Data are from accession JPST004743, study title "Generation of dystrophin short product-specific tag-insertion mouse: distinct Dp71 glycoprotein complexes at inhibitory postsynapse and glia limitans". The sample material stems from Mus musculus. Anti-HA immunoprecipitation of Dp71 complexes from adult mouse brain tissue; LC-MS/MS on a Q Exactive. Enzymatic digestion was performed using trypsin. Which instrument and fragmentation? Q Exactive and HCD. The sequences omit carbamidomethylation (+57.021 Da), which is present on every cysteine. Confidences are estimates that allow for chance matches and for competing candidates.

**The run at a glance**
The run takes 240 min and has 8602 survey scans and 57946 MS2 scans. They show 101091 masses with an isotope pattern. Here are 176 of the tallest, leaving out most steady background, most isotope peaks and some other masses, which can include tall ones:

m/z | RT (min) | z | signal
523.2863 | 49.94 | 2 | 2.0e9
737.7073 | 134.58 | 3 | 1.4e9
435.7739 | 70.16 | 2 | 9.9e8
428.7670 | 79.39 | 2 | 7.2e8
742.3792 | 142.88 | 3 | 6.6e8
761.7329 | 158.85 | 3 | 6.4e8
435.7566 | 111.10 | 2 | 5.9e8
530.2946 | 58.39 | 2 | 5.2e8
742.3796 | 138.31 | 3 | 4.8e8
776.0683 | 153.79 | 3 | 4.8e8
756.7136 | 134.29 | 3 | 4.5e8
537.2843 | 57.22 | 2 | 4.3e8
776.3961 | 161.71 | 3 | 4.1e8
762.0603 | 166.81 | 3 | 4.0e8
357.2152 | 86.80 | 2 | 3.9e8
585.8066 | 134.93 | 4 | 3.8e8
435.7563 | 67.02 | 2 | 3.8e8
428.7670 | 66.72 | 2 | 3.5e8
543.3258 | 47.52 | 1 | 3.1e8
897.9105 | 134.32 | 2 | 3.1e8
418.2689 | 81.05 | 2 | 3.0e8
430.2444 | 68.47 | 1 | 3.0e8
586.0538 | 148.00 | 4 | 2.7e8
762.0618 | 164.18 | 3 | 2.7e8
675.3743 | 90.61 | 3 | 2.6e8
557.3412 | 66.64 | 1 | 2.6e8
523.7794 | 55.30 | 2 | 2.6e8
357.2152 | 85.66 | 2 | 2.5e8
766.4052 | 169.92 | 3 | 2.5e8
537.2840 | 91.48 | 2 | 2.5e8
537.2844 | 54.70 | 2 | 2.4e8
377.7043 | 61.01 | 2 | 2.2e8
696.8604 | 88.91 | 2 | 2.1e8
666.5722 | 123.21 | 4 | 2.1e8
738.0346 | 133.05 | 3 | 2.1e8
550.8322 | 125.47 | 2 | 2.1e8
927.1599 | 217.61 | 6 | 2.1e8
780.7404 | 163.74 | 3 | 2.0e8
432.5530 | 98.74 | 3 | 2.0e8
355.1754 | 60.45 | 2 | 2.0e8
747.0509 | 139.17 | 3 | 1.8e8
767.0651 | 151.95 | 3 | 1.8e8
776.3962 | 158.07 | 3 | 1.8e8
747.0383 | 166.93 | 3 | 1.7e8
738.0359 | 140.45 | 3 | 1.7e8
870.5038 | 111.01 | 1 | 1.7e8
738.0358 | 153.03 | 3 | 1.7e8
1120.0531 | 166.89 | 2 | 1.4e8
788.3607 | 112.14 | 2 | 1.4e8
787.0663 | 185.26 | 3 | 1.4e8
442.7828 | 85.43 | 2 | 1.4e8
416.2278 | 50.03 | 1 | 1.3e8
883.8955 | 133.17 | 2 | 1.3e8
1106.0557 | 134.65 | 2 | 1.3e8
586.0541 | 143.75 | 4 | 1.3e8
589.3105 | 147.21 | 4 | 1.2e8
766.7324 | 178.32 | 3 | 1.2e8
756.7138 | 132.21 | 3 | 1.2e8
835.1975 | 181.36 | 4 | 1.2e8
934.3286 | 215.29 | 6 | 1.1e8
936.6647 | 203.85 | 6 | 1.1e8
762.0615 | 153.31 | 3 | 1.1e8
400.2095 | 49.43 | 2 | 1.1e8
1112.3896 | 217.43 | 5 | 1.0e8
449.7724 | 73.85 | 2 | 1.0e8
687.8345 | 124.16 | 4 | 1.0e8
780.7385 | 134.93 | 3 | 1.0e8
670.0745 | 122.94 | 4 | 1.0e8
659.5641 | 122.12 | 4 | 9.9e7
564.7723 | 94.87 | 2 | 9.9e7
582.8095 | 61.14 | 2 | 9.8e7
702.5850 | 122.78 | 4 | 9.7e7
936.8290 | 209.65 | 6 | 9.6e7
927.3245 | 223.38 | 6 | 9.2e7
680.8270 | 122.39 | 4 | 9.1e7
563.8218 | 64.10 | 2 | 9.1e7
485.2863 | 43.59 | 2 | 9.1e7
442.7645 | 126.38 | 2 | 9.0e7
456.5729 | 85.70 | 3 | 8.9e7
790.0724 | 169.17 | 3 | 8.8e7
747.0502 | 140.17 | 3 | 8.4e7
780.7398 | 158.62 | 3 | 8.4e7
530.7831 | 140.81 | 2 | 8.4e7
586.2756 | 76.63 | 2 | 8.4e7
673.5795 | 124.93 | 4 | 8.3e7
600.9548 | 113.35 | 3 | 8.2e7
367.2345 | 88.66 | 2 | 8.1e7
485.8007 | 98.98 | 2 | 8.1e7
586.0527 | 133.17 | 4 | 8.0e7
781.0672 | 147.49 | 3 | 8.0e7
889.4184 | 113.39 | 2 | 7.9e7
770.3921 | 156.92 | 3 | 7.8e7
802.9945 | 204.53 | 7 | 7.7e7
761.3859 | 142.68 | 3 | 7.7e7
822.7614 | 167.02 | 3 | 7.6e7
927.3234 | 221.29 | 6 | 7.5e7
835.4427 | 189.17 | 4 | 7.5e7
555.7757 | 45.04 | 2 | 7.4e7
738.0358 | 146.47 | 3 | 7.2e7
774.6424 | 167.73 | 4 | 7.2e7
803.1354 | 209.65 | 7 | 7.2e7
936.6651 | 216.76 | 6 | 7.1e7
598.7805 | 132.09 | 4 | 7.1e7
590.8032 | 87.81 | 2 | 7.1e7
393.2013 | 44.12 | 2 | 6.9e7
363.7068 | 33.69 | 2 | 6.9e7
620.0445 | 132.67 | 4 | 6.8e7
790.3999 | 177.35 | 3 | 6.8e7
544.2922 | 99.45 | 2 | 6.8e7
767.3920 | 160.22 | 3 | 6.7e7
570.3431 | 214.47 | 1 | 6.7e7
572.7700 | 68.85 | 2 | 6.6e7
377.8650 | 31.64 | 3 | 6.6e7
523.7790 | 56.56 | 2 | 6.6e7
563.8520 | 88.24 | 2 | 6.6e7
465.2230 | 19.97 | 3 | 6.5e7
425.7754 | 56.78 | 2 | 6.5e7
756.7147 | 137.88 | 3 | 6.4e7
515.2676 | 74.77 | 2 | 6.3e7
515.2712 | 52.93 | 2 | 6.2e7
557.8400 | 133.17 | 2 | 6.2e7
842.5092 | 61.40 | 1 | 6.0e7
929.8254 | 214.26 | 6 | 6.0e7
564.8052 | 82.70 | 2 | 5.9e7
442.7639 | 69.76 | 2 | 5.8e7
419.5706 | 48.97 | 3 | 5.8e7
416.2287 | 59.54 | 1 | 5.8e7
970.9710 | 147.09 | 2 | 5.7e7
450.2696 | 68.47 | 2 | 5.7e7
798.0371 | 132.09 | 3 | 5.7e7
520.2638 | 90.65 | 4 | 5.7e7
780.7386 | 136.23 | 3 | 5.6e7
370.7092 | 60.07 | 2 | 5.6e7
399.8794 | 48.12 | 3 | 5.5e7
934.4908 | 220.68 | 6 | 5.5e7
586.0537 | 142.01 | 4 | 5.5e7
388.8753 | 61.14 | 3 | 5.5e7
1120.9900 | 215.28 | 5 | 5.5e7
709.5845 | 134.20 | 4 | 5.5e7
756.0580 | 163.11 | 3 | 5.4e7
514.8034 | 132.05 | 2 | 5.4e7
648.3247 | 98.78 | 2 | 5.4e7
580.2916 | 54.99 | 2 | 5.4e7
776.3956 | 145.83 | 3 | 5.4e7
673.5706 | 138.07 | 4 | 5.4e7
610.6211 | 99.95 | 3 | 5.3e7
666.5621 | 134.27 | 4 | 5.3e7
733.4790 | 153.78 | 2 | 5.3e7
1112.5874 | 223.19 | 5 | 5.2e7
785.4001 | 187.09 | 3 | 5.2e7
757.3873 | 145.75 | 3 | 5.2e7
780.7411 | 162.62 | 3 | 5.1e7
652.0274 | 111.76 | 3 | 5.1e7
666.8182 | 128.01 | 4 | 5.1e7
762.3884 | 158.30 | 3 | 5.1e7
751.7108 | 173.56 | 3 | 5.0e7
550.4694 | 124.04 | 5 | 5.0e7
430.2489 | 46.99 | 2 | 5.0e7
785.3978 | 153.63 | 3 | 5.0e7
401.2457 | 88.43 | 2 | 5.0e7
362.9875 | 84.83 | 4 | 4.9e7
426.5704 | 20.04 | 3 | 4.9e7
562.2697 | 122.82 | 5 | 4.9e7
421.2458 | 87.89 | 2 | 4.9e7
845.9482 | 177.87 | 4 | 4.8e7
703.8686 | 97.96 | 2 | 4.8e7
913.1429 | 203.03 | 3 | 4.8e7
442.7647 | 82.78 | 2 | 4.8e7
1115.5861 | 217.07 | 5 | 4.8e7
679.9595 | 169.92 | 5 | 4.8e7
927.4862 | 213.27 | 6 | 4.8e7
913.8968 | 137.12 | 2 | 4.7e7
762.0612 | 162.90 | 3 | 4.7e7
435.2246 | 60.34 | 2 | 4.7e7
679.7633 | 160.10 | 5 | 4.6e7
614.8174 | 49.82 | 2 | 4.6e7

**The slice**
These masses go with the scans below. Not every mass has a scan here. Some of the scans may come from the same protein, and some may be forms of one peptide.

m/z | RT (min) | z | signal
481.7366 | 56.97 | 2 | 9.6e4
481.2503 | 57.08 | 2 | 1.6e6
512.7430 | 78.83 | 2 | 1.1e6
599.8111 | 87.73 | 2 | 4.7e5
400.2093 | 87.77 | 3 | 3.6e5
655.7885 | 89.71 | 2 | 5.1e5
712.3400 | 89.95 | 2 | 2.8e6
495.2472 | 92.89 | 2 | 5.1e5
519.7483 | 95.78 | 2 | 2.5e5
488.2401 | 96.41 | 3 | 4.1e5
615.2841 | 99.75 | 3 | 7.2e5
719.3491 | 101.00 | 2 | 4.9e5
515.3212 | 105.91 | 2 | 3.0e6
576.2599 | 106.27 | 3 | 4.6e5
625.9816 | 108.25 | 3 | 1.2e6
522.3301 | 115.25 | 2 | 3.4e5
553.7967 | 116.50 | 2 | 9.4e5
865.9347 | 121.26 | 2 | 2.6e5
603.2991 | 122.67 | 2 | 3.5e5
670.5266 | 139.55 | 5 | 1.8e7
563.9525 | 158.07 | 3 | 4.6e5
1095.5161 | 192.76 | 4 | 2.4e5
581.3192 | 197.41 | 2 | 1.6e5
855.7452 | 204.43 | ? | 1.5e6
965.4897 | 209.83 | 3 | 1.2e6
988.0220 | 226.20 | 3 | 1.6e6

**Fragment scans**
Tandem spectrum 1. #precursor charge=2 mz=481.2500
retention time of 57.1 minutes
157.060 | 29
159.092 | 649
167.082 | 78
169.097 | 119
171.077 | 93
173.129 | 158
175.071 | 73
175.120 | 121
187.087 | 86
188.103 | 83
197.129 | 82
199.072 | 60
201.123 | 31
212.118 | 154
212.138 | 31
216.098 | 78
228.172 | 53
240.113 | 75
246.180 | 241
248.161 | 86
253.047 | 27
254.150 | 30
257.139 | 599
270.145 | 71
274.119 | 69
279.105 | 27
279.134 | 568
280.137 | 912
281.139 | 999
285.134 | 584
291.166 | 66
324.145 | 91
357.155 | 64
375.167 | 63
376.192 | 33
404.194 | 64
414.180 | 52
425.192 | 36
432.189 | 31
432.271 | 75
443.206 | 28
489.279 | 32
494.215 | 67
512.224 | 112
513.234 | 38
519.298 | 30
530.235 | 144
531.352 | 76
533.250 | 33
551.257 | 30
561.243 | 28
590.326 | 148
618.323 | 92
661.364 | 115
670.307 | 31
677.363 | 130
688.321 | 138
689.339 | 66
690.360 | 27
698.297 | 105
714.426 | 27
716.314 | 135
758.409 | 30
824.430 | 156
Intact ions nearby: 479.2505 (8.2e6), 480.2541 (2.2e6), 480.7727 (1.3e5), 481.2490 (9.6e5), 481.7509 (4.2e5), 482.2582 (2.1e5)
Rank 1: HFGTSWVK - firm, 98%
Interpreted peaks: {"159.09": "W immonium", "228.17": "y2-18", "246.18": "y2", "257.14": "a2", "285.13": "b2", "324.15": "b3-18", "357.16": "internal TSW-18", "375.17": "internal TSW", "425.19": "b4-18", "432.19": "internal GTSW", "443.21": "b4", "512.22": "b5-18", "519.30": "y4", "530.24": "b5", "677.36": "y6", "688.32": "a6", "698.30": "b6-18", "716.31": "b6", "824.43": "y7"}

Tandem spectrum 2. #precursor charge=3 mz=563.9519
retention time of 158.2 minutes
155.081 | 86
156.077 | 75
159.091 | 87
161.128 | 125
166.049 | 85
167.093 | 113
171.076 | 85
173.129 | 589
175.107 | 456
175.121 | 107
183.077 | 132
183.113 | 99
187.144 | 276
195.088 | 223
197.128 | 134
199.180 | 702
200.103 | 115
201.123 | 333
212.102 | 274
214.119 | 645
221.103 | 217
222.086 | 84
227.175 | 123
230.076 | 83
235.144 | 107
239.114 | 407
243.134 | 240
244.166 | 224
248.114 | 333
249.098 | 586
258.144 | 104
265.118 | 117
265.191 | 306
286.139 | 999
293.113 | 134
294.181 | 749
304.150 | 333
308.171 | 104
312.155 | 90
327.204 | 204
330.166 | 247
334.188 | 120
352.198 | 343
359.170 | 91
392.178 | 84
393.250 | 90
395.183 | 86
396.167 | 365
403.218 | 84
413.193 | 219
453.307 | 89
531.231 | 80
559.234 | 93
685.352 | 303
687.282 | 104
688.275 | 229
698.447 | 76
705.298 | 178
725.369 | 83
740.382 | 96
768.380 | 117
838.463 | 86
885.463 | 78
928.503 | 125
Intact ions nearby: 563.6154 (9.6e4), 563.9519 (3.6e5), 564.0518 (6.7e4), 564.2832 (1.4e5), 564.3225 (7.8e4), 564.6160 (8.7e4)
Rank 1: QHFYEVSLEYVFK isolated at M+1 - firm, 99%
Interpreted peaks: {"197.13": "y3^2", "248.11": "b2-18", "249.10": "b2-17", "294.18": "y2", "312.16": "internal SLE-18", "330.17": "internal SLE", "392.18": "internal YEV", "393.25": "y3", "395.18": "b3-18", "396.17": "b3-17", "413.19": "b3", "559.23": "b4-17", "685.35": "y5", "687.28": "b5-18", "688.28": "b5-17", "705.30": "b5", "885.46": "y7"}

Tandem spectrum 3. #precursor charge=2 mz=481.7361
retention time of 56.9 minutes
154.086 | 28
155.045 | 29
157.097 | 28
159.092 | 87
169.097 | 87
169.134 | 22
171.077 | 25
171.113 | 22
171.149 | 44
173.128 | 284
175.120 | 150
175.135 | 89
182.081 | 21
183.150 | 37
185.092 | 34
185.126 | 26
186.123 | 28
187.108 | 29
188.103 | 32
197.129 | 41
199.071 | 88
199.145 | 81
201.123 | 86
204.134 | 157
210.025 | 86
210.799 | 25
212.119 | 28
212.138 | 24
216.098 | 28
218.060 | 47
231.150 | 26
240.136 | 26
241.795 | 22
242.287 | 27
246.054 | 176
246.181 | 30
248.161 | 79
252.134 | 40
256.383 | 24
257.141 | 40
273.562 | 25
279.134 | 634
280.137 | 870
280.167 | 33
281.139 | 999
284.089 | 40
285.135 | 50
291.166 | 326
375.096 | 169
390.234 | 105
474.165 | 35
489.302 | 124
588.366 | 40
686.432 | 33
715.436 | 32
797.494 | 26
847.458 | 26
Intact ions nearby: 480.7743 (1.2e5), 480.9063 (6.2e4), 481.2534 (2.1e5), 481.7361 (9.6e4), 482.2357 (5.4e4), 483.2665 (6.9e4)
Rank 1: (fo)-GCEVVVSGK - good, 90%
Interpreted peaks: {"186.12": "y2-18", "187.11": "y2-17", "204.13": "y2", "218.06": "a2", "246.05": "b2", "291.17": "y3", "375.10": "b3", "390.23": "y4", "474.17": "b4", "489.30": "y5", "588.37": "y6"}

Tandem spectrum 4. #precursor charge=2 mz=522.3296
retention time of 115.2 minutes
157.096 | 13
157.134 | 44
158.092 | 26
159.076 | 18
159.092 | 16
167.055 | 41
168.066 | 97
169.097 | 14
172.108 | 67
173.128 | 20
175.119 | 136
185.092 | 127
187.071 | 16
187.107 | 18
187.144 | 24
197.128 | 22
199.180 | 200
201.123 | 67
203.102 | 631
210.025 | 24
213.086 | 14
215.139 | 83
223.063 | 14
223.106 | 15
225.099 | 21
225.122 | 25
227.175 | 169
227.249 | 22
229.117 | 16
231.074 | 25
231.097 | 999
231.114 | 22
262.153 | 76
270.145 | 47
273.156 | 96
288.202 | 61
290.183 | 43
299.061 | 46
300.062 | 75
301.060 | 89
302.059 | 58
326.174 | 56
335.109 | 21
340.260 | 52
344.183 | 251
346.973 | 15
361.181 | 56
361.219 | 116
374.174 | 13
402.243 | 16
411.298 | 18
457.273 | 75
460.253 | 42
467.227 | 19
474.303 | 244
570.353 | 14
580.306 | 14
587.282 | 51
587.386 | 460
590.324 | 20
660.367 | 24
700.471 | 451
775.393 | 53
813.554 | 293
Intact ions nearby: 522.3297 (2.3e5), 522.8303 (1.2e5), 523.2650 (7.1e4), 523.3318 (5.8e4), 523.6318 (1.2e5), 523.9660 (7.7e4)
Rank 1: TEIIILATR(me) - tentative, 60%
Interpreted peaks: {"172.11": "y1-17", "199.18": "internal II-28", "203.10": "a2", "213.09": "b2-18", "227.18": "internal II", "231.10": "b2", "273.16": "y2-17", "290.18": "y2", "326.17": "b3-18", "340.26": "internal III", "344.18": "b3", "361.22": "y3", "411.30": "internal IILA", "474.30": "y4", "570.35": "b5", "587.39": "y5", "700.47": "y6", "813.55": "y7"}

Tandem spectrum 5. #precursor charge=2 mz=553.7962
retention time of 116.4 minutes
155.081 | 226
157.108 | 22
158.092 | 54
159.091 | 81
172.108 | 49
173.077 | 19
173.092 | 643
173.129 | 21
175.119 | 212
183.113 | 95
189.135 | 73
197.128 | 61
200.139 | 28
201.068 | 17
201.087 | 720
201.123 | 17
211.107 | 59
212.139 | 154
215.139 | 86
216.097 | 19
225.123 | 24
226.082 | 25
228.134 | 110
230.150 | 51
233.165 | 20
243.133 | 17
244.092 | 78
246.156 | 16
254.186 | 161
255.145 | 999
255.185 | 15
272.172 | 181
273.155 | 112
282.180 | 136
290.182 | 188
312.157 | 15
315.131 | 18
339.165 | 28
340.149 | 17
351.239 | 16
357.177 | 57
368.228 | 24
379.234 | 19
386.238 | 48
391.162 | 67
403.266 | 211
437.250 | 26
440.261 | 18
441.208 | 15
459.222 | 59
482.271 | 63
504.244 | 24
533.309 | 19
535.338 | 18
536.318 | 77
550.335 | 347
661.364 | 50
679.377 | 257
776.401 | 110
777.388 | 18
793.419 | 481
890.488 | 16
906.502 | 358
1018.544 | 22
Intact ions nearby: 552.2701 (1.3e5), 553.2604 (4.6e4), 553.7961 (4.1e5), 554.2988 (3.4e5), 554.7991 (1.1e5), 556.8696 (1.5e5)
Rank 1: AELNEFLTR(me) - good, 85%
Interpreted peaks: {"172.11": "y1-17", "173.09": "a2", "189.14": "y1", "197.13": "internal LT-18", "200.14": "internal LN-28", "201.09": "b2", "215.14": "internal LT", "216.10": "internal NE-28", "225.12": "internal EL-18", "226.08": "internal NE-18", "228.13": "internal LN", "243.13": "internal EL", "244.09": "internal NE", "272.17": "y2-18", "273.16": "y2-17", "290.18": "y2", "339.17": "internal ELN-18", "357.18": "internal ELN", "386.24": "y3-17", "391.16": "internal NEF", "403.27": "y3", "504.24": "internal LNEF", "533.31": "y4-17", "550.34": "y4", "661.36": "y5-18", "679.38": "y5", "776.40": "y6-17", "793.42": "y6", "906.50": "y7"}

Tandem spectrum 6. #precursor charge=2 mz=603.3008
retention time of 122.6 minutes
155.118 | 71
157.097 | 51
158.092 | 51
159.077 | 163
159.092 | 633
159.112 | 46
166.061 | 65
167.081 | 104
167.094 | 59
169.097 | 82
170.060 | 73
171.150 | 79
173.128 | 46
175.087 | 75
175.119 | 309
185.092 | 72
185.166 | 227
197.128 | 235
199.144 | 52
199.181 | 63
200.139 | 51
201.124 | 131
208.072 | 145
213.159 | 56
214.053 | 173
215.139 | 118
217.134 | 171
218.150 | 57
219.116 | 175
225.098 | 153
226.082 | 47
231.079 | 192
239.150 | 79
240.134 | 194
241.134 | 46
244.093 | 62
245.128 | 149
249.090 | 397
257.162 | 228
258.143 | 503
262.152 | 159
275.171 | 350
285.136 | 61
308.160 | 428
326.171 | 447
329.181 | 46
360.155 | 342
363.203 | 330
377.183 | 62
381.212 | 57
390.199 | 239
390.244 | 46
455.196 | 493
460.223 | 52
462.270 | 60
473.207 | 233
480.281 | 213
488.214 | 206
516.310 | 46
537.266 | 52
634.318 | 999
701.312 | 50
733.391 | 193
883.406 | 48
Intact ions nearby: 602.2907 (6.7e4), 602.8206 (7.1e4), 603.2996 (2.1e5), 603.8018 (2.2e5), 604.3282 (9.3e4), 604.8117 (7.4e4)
Rank 1: (pyro)-QITM(ox)VPFDQK - firm, 99%
Interpreted peaks: {"197.13": "a2", "257.16": "y2-18", "258.14": "y2-17", "275.17": "y2", "308.16": "b3-18", "326.17": "b3", "360.16": "internal PFD", "390.20": "y3", "455.20": "b4-18", "473.21": "b4", "488.21": "internal PFDQ", "537.27": "y4", "634.32": "y5", "733.39": "y6"}

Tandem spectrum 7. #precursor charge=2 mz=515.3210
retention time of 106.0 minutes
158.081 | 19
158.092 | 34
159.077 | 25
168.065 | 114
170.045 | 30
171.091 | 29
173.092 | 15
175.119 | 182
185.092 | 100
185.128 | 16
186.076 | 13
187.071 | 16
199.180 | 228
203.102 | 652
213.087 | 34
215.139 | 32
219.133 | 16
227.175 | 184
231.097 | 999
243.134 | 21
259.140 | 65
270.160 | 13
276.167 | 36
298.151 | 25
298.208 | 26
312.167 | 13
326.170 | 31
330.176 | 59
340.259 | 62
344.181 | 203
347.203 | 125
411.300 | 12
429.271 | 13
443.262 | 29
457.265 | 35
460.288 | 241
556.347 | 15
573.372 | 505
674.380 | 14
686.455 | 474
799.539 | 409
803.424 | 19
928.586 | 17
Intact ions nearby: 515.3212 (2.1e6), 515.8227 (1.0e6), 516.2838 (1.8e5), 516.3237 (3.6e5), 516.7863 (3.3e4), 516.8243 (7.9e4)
Rank 1: TEIIILATR - firm, 99%
Interpreted peaks: {"158.09": "y1-17", "173.09": "internal AT", "175.12": "y1", "185.13": "internal LA", "199.18": "internal II-28", "203.10": "a2", "213.09": "b2-18", "215.14": "internal EI-28", "227.18": "internal II", "231.10": "b2", "243.13": "internal EI", "259.14": "y2-17", "276.17": "y2", "326.17": "b3-18", "330.18": "y3-17", "340.26": "internal III", "344.18": "b3", "347.20": "y3", "429.27": "a4", "443.26": "y4-17", "457.27": "b4", "460.29": "y4", "556.35": "y5-17", "573.37": "y5", "686.46": "y6", "799.54": "y7", "928.59": "y8"}

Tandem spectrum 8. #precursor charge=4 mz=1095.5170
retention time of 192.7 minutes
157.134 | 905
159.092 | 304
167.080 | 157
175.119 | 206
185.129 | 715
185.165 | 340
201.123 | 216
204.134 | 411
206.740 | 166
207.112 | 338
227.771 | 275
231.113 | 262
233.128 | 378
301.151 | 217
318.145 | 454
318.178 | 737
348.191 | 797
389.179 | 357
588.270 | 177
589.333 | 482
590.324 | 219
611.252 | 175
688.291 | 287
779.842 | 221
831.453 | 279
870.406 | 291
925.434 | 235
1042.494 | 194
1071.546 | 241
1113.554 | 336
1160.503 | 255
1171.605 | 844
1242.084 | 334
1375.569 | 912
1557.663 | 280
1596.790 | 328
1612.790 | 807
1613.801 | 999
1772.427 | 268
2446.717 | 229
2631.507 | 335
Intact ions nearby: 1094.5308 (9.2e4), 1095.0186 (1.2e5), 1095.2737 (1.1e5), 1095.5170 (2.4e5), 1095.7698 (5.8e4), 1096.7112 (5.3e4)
Rank 1: ALYACQAEHDSELSFTAGTVFDNVHPSQEPGWLEGTLNGK isolated at M+3 - tentative, 50%; ALYACQAEHDSELSFTAGTVFDN(deam)VHPSQEPGWLEGTLNGK isolated at M+2 - speculative, 10%
Deamidation and a 13C precursor both add about 1 Da.
Interpreted peaks for the first candidate: {"157.13": "a2", "159.09": "W immonium", "185.13": "b2", "201.12": "internal LS", "204.13": "y2", "301.15": "y3-17", "318.18": "y3", "348.19": "b3", "589.33": "y6", "688.29": "b12^2", "779.84": "b14-17^2", "831.45": "y8", "1171.61": "y11", "1375.57": "b12", "1557.66": "b14-18", "1612.79": "y15", "1613.80": "y15 isotope"}

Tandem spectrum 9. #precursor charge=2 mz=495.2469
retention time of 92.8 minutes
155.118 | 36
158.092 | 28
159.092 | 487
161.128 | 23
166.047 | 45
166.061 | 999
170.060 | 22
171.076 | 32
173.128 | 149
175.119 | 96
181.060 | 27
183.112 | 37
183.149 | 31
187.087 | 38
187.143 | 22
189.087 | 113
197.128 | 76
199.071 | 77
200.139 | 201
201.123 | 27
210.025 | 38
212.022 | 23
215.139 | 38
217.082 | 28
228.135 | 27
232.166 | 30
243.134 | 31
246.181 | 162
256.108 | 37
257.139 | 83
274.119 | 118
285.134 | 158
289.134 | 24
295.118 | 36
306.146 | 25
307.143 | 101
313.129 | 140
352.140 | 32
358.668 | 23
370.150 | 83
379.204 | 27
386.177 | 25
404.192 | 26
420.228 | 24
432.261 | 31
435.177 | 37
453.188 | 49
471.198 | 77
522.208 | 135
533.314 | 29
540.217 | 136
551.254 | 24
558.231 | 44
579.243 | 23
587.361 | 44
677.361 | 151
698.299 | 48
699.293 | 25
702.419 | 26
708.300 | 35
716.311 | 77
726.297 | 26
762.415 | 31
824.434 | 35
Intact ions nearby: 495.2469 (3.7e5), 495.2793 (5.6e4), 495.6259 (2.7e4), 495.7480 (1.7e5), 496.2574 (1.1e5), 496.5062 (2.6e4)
Compared with scan 1, this peptide measures about 27.99 Da heavier. The peaks in common include that scan's y2, y6 and y7. Moved by the same mass: scan 1's b2 to 313.13, b4 to 471.20, b5 to 558.23.
Rank 1: (fo)-HFGTSWVK - good, 90%
Interpreted peaks: {"159.09": "W immonium", "166.06": "b1", "171.08": "internal TS-18", "189.09": "internal TS", "246.18": "y2", "256.11": "internal SW-18", "274.12": "internal SW", "285.13": "a2", "295.12": "b2-18", "306.15": "internal FGT", "313.13": "b2", "352.14": "b3-18", "370.15": "b3", "432.26": "y3", "453.19": "b4-18", "471.20": "b4", "540.22": "b5-18", "558.23": "b5", "677.36": "y6", "726.30": "b6-18", "824.43": "y7"}

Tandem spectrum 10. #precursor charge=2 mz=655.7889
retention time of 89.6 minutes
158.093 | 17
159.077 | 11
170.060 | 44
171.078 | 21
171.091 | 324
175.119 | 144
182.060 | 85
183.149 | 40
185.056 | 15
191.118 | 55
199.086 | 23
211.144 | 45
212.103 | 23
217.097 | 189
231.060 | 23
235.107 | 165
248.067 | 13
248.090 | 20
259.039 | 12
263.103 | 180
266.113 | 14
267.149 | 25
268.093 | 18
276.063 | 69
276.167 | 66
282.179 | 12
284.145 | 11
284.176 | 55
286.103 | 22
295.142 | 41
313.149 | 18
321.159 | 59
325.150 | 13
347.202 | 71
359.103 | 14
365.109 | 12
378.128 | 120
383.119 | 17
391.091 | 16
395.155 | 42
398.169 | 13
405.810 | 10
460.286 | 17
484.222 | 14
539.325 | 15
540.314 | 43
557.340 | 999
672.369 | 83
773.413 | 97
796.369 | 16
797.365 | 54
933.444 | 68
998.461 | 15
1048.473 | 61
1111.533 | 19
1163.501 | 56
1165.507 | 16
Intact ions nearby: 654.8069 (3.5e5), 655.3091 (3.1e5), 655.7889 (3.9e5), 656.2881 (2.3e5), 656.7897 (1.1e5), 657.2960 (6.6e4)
Rank 1: FDDCTDPLATR - firm, 99%
Interpreted peaks: {"158.09": "y1-17", "175.12": "y1", "183.15": "internal PL-28", "211.14": "internal PL", "231.06": "internal DD", "235.11": "a2", "248.07": "internal DC-28", "263.10": "b2", "276.06": "internal DC", "276.17": "y2", "282.18": "internal PLA", "347.20": "y3", "378.13": "b3", "391.09": "internal DDC", "460.29": "y4", "539.33": "y5-18", "540.31": "y5-17", "557.34": "y5", "672.37": "y6", "773.41": "y7", "933.44": "y8", "1048.47": "y9", "1163.50": "y10"}

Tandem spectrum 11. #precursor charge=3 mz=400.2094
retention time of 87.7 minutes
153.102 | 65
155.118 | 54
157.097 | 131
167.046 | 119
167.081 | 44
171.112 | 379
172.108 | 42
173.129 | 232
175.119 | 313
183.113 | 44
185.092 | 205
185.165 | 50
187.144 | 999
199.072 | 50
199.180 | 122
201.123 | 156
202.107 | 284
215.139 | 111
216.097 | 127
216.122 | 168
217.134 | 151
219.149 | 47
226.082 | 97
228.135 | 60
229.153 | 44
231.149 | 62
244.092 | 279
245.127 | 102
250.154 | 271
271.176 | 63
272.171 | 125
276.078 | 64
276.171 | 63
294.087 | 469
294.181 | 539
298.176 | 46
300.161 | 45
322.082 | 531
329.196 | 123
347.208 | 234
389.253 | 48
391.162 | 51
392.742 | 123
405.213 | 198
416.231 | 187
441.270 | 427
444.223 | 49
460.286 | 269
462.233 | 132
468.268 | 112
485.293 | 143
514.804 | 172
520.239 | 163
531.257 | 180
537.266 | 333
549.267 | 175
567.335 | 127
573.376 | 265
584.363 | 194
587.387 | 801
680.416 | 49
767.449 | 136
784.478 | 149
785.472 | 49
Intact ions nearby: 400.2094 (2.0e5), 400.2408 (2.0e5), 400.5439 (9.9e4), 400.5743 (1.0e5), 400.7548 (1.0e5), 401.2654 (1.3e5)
Rank 1: KFADSLNEFK - firm, 99%
Interpreted peaks: {"276.17": "b2", "294.18": "y2", "329.20": "b3-18", "347.21": "b3", "405.21": "y3-18", "444.22": "b4-18", "462.23": "b4", "520.24": "y4-17", "531.26": "b5-18", "537.27": "y4", "549.27": "b5"}

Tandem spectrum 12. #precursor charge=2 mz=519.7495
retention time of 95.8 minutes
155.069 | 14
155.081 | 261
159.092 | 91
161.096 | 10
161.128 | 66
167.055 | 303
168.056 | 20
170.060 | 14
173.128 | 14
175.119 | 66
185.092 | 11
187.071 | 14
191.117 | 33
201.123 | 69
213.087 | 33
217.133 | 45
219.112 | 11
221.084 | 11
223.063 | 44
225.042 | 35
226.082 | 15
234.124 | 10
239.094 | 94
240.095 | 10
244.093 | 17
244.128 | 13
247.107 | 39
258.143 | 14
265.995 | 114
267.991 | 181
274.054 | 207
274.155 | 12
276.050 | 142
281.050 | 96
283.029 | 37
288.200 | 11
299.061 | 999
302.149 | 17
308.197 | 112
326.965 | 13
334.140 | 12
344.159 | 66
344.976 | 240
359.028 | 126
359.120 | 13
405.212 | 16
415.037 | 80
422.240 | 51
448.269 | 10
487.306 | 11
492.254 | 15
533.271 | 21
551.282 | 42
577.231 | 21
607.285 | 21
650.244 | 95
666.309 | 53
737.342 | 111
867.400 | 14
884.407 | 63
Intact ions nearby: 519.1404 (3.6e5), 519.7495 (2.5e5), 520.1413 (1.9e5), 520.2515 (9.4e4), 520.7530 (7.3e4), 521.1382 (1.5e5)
Rank 1: none found

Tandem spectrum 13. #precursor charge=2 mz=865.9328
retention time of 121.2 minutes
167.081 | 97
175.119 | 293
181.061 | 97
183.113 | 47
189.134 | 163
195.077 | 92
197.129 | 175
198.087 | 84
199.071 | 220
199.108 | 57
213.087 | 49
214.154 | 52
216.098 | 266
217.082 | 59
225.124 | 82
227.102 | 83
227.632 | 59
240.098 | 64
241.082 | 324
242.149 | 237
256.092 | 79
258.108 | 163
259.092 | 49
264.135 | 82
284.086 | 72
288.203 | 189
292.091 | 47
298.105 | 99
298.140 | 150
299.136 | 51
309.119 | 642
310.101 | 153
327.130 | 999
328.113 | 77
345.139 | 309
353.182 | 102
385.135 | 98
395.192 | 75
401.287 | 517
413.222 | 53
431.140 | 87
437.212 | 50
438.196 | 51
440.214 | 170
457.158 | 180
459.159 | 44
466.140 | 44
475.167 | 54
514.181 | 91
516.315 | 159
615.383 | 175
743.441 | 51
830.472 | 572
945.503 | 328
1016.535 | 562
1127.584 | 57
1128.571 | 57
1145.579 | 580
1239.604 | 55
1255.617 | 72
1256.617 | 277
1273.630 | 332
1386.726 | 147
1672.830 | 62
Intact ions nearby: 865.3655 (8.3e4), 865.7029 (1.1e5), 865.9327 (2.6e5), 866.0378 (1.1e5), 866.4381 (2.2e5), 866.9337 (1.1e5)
Rank 1: ESQLQEADSQVDLVR(me) - good, 85%
Interpreted peaks: {"189.13": "y1", "198.09": "internal SQ-18", "199.07": "b2-18", "214.15": "internal QL-28", "216.10": "internal SQ", "217.08": "b2", "240.10": "internal QE-18", "242.15": "internal QL", "258.11": "internal QE", "288.20": "y2", "327.13": "b3-18", "328.11": "b3-17", "345.14": "b3", "401.29": "y3", "440.21": "b4-18", "516.32": "y4", "615.38": "y5", "743.44": "y6", "830.47": "y7", "945.50": "y8", "1016.54": "y9", "1145.58": "y10", "1255.62": "y11-18", "1256.62": "y11-17", "1273.63": "y11", "1386.73": "y12"}

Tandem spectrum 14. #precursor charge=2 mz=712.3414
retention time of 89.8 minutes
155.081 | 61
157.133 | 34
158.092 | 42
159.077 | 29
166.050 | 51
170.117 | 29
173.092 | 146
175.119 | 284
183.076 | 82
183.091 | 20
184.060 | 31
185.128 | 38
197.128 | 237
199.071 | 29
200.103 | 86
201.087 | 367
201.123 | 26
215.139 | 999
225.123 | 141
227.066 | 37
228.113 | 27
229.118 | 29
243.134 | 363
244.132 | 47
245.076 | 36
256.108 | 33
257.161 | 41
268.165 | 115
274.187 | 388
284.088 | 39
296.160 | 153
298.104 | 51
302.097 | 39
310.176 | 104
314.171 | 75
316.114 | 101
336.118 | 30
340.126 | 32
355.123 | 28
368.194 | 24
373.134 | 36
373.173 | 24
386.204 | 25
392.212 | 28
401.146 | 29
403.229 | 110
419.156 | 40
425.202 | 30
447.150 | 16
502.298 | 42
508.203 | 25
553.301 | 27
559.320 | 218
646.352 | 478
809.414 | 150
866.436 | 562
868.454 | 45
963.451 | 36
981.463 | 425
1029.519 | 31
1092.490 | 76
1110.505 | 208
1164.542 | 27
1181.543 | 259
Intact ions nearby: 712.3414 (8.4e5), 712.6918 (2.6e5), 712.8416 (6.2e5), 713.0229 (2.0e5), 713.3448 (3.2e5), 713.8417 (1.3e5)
Rank 1: ELAEDGYSGVEVR - firm, 99%
Interpreted peaks: {"157.13": "internal LA-28", "158.09": "y1-17", "173.09": "internal AE-28", "175.12": "y1", "183.08": "internal AE-18", "185.13": "internal LA", "201.09": "internal AE", "201.12": "internal VE-28", "215.14": "a2", "225.12": "b2-18", "227.07": "internal ED-18", "229.12": "internal VE", "243.13": "b2", "245.08": "internal ED", "257.16": "y2-17", "274.19": "y2", "284.09": "internal EDG-18", "296.16": "b3-18", "298.10": "internal AED-18", "302.10": "internal EDG", "314.17": "b3", "316.11": "internal AED", "336.12": "internal DGY", "373.13": "internal AEDG", "373.17": "internal SGVE", "386.20": "y3-17", "403.23": "y3", "425.20": "b4-18", "502.30": "y4", "559.32": "y5", "646.35": "y6", "809.41": "y7", "866.44": "y8", "963.45": "y9-18", "981.46": "y9", "1092.49": "y10-18", "1110.51": "y10", "1181.54": "y11"}

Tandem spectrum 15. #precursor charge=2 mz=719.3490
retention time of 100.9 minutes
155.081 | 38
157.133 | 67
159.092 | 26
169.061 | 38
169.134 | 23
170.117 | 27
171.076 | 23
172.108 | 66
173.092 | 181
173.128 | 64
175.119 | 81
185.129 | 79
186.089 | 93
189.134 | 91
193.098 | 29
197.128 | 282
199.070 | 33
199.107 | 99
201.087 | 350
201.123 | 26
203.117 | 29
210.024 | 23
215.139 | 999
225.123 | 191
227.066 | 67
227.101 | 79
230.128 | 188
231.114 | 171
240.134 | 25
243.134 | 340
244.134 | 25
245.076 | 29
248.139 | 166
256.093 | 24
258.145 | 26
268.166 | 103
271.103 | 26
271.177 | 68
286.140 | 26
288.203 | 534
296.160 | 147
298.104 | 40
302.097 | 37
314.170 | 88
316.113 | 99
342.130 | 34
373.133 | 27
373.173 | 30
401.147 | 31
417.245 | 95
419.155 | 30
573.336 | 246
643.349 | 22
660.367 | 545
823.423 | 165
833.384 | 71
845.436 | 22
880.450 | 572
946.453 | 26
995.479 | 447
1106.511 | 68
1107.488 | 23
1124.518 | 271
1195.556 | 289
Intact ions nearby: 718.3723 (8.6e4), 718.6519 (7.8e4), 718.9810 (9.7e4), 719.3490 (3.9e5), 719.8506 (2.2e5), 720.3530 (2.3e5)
Relative to scan 14, the neutral mass is about 14.02 Da heavier. The peaks in common include that scan's b2 and b3. Moved by the same mass: that scan's y1 to 189.13, y2 to 288.20, y3 to 417.25, y5 to 573.34, y6 to 660.37.
Rank 1: ELAEDGYSGVEVR(me) - good, 90%
Interpreted peaks: {"157.13": "internal LA-28", "172.11": "y1-17", "173.09": "internal AE-28", "185.13": "internal LA", "189.13": "y1", "201.09": "internal AE", "215.14": "a2", "225.12": "b2-18", "227.07": "internal ED-18", "243.13": "b2", "245.08": "internal ED", "271.18": "y2-17", "286.14": "internal GVE", "288.20": "y2", "296.16": "b3-18", "298.10": "internal AED-18", "302.10": "internal EDG", "314.17": "b3", "316.11": "internal AED", "373.13": "internal AEDG", "373.17": "internal SGVE", "417.25": "y3", "573.34": "y5", "660.37": "y6", "823.42": "y7", "880.45": "y8", "995.48": "y9", "1106.51": "y10-18", "1107.49": "y10-17", "1124.52": "y10", "1195.56": "y11"}

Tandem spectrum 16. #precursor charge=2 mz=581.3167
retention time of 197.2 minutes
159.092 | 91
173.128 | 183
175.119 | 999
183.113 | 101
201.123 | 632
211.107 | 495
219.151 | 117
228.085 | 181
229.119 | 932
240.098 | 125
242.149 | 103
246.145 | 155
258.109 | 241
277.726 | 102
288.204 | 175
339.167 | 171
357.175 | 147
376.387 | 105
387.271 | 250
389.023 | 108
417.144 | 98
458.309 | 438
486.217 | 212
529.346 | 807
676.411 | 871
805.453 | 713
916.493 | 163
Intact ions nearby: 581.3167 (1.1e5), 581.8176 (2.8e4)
Rank 1: (fo)-SLQEFAAVLR - good, 85%
Interpreted peaks: {"175.12": "y1", "201.12": "a2", "211.11": "b2-18", "229.12": "b2", "240.10": "internal QE-18", "242.15": "internal LQ", "258.11": "internal QE", "288.20": "y2", "339.17": "b3-18", "357.18": "b3", "387.27": "y3", "458.31": "y4", "486.22": "b4", "529.35": "y5", "676.41": "y6", "805.45": "y7", "916.49": "y8-17"}

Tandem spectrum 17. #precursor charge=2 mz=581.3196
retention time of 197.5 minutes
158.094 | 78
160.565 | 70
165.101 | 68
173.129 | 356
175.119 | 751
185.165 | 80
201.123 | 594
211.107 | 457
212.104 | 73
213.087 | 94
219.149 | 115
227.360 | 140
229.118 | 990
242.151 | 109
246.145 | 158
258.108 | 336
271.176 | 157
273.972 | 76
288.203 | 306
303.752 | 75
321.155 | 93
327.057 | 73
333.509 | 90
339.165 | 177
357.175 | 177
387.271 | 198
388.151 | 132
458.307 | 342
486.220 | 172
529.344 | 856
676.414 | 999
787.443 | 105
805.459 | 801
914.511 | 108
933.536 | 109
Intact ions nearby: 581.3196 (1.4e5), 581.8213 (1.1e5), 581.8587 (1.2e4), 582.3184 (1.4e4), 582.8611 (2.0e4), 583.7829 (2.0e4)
Same precursor as scan 16 and at about the same time. Shared peaks include that scan's b4, y1, y2, y3, y4, y5, y6 and y7.
Rank 1: (fo)-SLQEFAAVLR - good, 85%
Interpreted peaks: {"158.09": "y1-17", "175.12": "y1", "201.12": "a2", "211.11": "b2-18", "229.12": "b2", "242.15": "internal LQ", "258.11": "internal QE", "271.18": "y2-17", "288.20": "y2", "339.17": "b3-18", "357.18": "b3", "387.27": "y3", "458.31": "y4", "486.22": "b4", "529.34": "y5", "676.41": "y6", "787.44": "y7-18", "805.46": "y7"}

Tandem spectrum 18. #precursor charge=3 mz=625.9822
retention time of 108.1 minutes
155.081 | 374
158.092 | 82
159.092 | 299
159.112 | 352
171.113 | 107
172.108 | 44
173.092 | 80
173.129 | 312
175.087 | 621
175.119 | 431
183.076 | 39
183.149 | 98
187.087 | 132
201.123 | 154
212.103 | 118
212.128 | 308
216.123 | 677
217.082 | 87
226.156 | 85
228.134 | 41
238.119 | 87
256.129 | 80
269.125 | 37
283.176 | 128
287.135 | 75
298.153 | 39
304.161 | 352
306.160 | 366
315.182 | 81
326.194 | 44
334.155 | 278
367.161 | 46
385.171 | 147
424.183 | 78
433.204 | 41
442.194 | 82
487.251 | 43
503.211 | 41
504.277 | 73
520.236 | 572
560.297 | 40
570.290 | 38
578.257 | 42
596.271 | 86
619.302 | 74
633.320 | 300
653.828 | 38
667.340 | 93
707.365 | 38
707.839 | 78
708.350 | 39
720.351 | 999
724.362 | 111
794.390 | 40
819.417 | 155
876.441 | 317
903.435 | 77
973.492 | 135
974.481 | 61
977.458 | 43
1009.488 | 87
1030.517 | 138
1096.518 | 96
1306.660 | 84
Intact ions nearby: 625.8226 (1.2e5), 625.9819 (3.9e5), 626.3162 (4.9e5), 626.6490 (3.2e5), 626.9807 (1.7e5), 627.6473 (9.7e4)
Rank 1: FWKPGTEGPGVSISEER - firm, 99%
Interpreted peaks: {"155.08": "internal PG", "158.09": "y1-17", "159.09": "W immonium", "173.13": "internal SI-28", "175.12": "y1", "201.12": "internal SI", "212.10": "internal GPG", "217.08": "internal SE", "226.16": "internal KP", "238.12": "internal PGT-18", "256.13": "internal PGT", "283.18": "internal KPG", "287.14": "y2-17", "304.16": "y2", "306.16": "a2", "315.18": "internal WK", "334.16": "b2", "385.17": "internal PGTE", "433.20": "y3", "442.19": "internal PGTEG", "487.25": "y9^2", "503.21": "y4-17", "520.24": "y4", "633.32": "y5", "707.84": "y14^2", "720.35": "y6", "819.42": "y7", "876.44": "y8", "903.44": "b8", "973.49": "y9", "1030.52": "y10"}

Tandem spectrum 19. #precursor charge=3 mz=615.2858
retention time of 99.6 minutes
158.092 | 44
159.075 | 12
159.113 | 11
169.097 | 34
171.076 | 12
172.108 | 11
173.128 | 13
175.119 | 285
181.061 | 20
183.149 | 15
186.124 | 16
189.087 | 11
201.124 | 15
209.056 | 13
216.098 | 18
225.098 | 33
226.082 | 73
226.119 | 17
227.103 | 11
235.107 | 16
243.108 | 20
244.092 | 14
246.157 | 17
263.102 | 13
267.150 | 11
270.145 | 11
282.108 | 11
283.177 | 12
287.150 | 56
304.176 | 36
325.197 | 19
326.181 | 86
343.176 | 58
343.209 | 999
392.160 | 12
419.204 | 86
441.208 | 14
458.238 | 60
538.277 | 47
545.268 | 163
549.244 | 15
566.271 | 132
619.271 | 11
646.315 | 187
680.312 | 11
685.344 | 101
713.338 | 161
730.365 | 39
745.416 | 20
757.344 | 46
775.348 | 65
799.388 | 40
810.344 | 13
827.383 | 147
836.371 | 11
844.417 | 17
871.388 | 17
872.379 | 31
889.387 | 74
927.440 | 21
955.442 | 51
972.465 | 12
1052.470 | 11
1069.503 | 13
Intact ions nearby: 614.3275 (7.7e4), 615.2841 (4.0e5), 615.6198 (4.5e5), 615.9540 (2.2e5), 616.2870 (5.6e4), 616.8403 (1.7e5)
Rank 1: FRDFFNQNETSDPAR - firm, 99%
Interpreted peaks: {"158.09": "y1-17", "169.10": "internal PA", "171.08": "internal TS-18", "172.11": "y3^2", "175.12": "y1", "189.09": "internal TS", "216.10": "internal NE-28", "226.08": "internal NE-18", "235.11": "internal DF-28", "243.11": "internal NQ", "244.09": "internal NE", "246.16": "y2", "263.10": "internal DF", "287.15": "b2-17", "304.18": "b2", "325.20": "y3-18", "326.18": "y3-17", "343.21": "y3", "419.20": "b3", "441.21": "y4-17", "458.24": "y4", "538.28": "a4", "545.27": "y5", "549.24": "b4-17", "566.27": "b4", "646.32": "y6", "685.34": "a5", "713.34": "b5", "757.34": "y7-18", "799.39": "a6", "827.38": "b6", "871.39": "y8-18", "872.38": "y8-17", "955.44": "b7", "1052.47": "b8-17"}

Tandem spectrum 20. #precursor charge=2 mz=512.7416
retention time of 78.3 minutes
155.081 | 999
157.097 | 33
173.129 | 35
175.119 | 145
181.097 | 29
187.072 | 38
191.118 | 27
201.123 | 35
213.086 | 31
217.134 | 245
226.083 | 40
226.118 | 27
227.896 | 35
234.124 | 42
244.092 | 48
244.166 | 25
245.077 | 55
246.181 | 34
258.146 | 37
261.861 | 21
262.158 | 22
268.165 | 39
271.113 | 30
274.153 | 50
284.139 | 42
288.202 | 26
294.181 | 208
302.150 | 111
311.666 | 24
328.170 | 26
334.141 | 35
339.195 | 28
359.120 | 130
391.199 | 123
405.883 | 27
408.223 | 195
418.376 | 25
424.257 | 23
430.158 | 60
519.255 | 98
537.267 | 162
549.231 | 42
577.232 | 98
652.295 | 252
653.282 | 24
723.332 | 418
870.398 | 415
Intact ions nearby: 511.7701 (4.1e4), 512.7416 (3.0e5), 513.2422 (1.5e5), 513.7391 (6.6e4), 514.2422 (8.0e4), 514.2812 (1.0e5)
Rank 1: GPFADENFK - firm, 99%
Interpreted peaks: {"155.08": "b2", "187.07": "internal AD", "226.08": "internal EN-18", "244.09": "internal EN", "245.08": "internal DE", "274.15": "a3", "284.14": "b3-18", "294.18": "y2", "302.15": "b3", "334.14": "internal FAD", "359.12": "internal DEN", "391.20": "y3-17", "408.22": "y3", "430.16": "internal ADEN", "519.26": "y4-18", "537.27": "y4", "652.30": "y5", "723.33": "y6", "870.40": "y7"}

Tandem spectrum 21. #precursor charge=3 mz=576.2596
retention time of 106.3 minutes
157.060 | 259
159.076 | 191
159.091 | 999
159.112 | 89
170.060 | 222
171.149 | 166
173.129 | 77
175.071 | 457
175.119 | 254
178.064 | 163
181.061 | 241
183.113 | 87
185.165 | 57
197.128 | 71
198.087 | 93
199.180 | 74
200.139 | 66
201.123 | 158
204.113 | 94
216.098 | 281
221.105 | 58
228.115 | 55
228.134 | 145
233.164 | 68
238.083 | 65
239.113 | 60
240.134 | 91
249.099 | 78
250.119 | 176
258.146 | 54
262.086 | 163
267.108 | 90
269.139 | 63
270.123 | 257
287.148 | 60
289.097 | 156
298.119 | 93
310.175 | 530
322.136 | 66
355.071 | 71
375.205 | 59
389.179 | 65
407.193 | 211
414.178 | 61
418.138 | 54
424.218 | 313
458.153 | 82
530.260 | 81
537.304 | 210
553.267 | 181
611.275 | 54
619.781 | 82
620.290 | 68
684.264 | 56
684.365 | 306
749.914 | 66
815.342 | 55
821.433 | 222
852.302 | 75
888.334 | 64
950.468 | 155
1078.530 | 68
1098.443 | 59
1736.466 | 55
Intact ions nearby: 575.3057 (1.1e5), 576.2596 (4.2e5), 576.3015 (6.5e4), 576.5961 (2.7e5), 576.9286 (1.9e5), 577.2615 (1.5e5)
Rank 1: SSQWCQEHFLNYK - firm, 99%
Interpreted peaks: {"157.06": "b2-18", "159.09": "W immonium", "175.07": "b2", "198.09": "internal SQ-18", "200.14": "internal LN-28", "216.10": "internal SQ", "228.13": "internal LN", "239.11": "internal EH-28", "249.10": "internal EH-18", "267.11": "internal EH", "289.10": "internal CQ", "310.18": "y2", "375.21": "internal FLN", "407.19": "y3-17", "414.18": "internal EHF", "418.14": "internal CQE", "424.22": "y3", "537.30": "y4", "611.28": "y9-17^2", "619.78": "y9^2", "684.37": "y5", "821.43": "y6", "888.33": "b7-18", "950.47": "y7", "1078.53": "y8"}

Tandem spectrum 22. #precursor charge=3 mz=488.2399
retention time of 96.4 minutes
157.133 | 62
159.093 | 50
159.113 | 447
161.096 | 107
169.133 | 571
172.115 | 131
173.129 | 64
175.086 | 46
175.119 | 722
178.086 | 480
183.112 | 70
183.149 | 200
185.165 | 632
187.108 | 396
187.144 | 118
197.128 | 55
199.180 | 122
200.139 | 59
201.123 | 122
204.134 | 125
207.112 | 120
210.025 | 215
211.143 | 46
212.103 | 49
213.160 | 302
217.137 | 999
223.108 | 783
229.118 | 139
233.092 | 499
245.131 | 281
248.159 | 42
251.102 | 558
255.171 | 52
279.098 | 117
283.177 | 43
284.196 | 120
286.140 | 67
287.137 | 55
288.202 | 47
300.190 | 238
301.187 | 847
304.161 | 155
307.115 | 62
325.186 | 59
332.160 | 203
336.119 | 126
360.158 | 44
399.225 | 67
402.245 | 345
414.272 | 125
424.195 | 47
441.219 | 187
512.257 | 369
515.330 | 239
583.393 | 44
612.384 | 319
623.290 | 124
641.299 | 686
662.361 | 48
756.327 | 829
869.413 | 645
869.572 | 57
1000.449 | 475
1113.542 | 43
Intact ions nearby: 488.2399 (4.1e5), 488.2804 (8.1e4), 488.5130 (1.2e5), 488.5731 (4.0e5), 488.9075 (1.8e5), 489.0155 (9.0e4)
Rank 1: YSVIMLDEAHER - firm, 99%
Interpreted peaks: {"159.11": "internal SV-28", "175.12": "y1", "185.17": "internal VI-28", "187.11": "internal SV", "201.12": "internal LD-28", "213.16": "internal VI", "217.14": "internal IM-28", "223.11": "a2", "229.12": "internal LD", "233.09": "b2-18", "245.13": "internal IM", "251.10": "b2", "287.14": "y2-17", "300.19": "internal SVI", "304.16": "y2", "332.16": "b3-18", "360.16": "internal MLD", "424.20": "y3-17", "441.22": "y3", "512.26": "y4", "623.29": "y5-18", "641.30": "y5", "756.33": "y6", "869.41": "y7", "1000.45": "y8", "1113.54": "y9"}

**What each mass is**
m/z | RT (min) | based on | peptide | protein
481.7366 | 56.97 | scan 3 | (fo)-GCEVVVSGK | Rps3
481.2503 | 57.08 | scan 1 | HFGTSWVK | Arhgap26
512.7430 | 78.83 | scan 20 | GPFADENFK | Peptidyl-prolyl cis-trans isomerase (Q3UWH9)
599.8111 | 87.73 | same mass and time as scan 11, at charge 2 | KFADSLNEFK | Arhgap26
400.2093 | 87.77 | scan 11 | KFADSLNEFK | Arhgap26
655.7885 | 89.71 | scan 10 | FDDCTDPLATR | Dhx35
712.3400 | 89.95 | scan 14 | ELAEDGYSGVEVR | Rps3
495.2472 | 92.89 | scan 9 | (fo)-HFGTSWVK | Arhgap26
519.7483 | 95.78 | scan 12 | no label | -
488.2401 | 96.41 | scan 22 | YSVIMLDEAHER | Dhx35
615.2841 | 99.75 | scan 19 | FRDFFNQNETSDPAR | Dhx35
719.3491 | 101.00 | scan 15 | ELAEDGYSGVEVR(me) | Rps3
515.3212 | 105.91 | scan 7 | TEIIILATR | Rps3
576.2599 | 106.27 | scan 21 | SSQWCQEHFLNYK | Dhx35
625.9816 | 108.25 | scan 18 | FWKPGTEGPGVSISEER | Dhx35
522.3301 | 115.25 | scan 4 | TEIIILATR(me) (uncertain) | Rps3, if the peptide is right
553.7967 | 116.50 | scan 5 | AELNEFLTR(me) | Rps3
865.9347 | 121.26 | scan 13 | ESQLQEADSQVDLVR(me) | Arhgap26
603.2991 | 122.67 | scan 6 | (pyro)-QITM(ox)VPFDQK | Arhgap26
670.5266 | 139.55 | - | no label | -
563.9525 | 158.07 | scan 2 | QHFYEVSLEYVFK isolated at M+1 | Arhgap26
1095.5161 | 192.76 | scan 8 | ALYACQAEHDSELSFTAGTVFDNVHPSQEPGWLEGTLNGK isolated at M+3 (only a guess) | Arhgap26, if the peptide is right
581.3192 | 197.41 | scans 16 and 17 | (fo)-SLQEFAAVLR | Arhgap26
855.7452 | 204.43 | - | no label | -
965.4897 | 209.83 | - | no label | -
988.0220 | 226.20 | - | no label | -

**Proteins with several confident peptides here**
- Scans 1, 2, 6, 9, 11, 13, 16 and 17: 6 peptides of Rho GTPase-activating protein 26 (Arhgap26, Q6ZQ82). These scans cover residues 59-68, 86-95, 157-184, 279-286 and 297-306 of its 814 residues. Scan 8 may belong here too.
- Scans 3, 5, 7, 14 and 15: 4 peptides of Small ribosomal subunit protein uS3 (Rps3, P62908). These scans cover residues 19-40, 46-54 and 133-141 of its 243 residues. Scan 4 may belong here too.
- Scans 10, 18, 19, 21 and 22: 5 peptides of Probable ATP-dependent RNA helicase DHX35 (Dhx35, A2ACQ1). These scans cover residues 10-26, 138-148, 170-181, 216-230 and 561-573 of its 703 residues.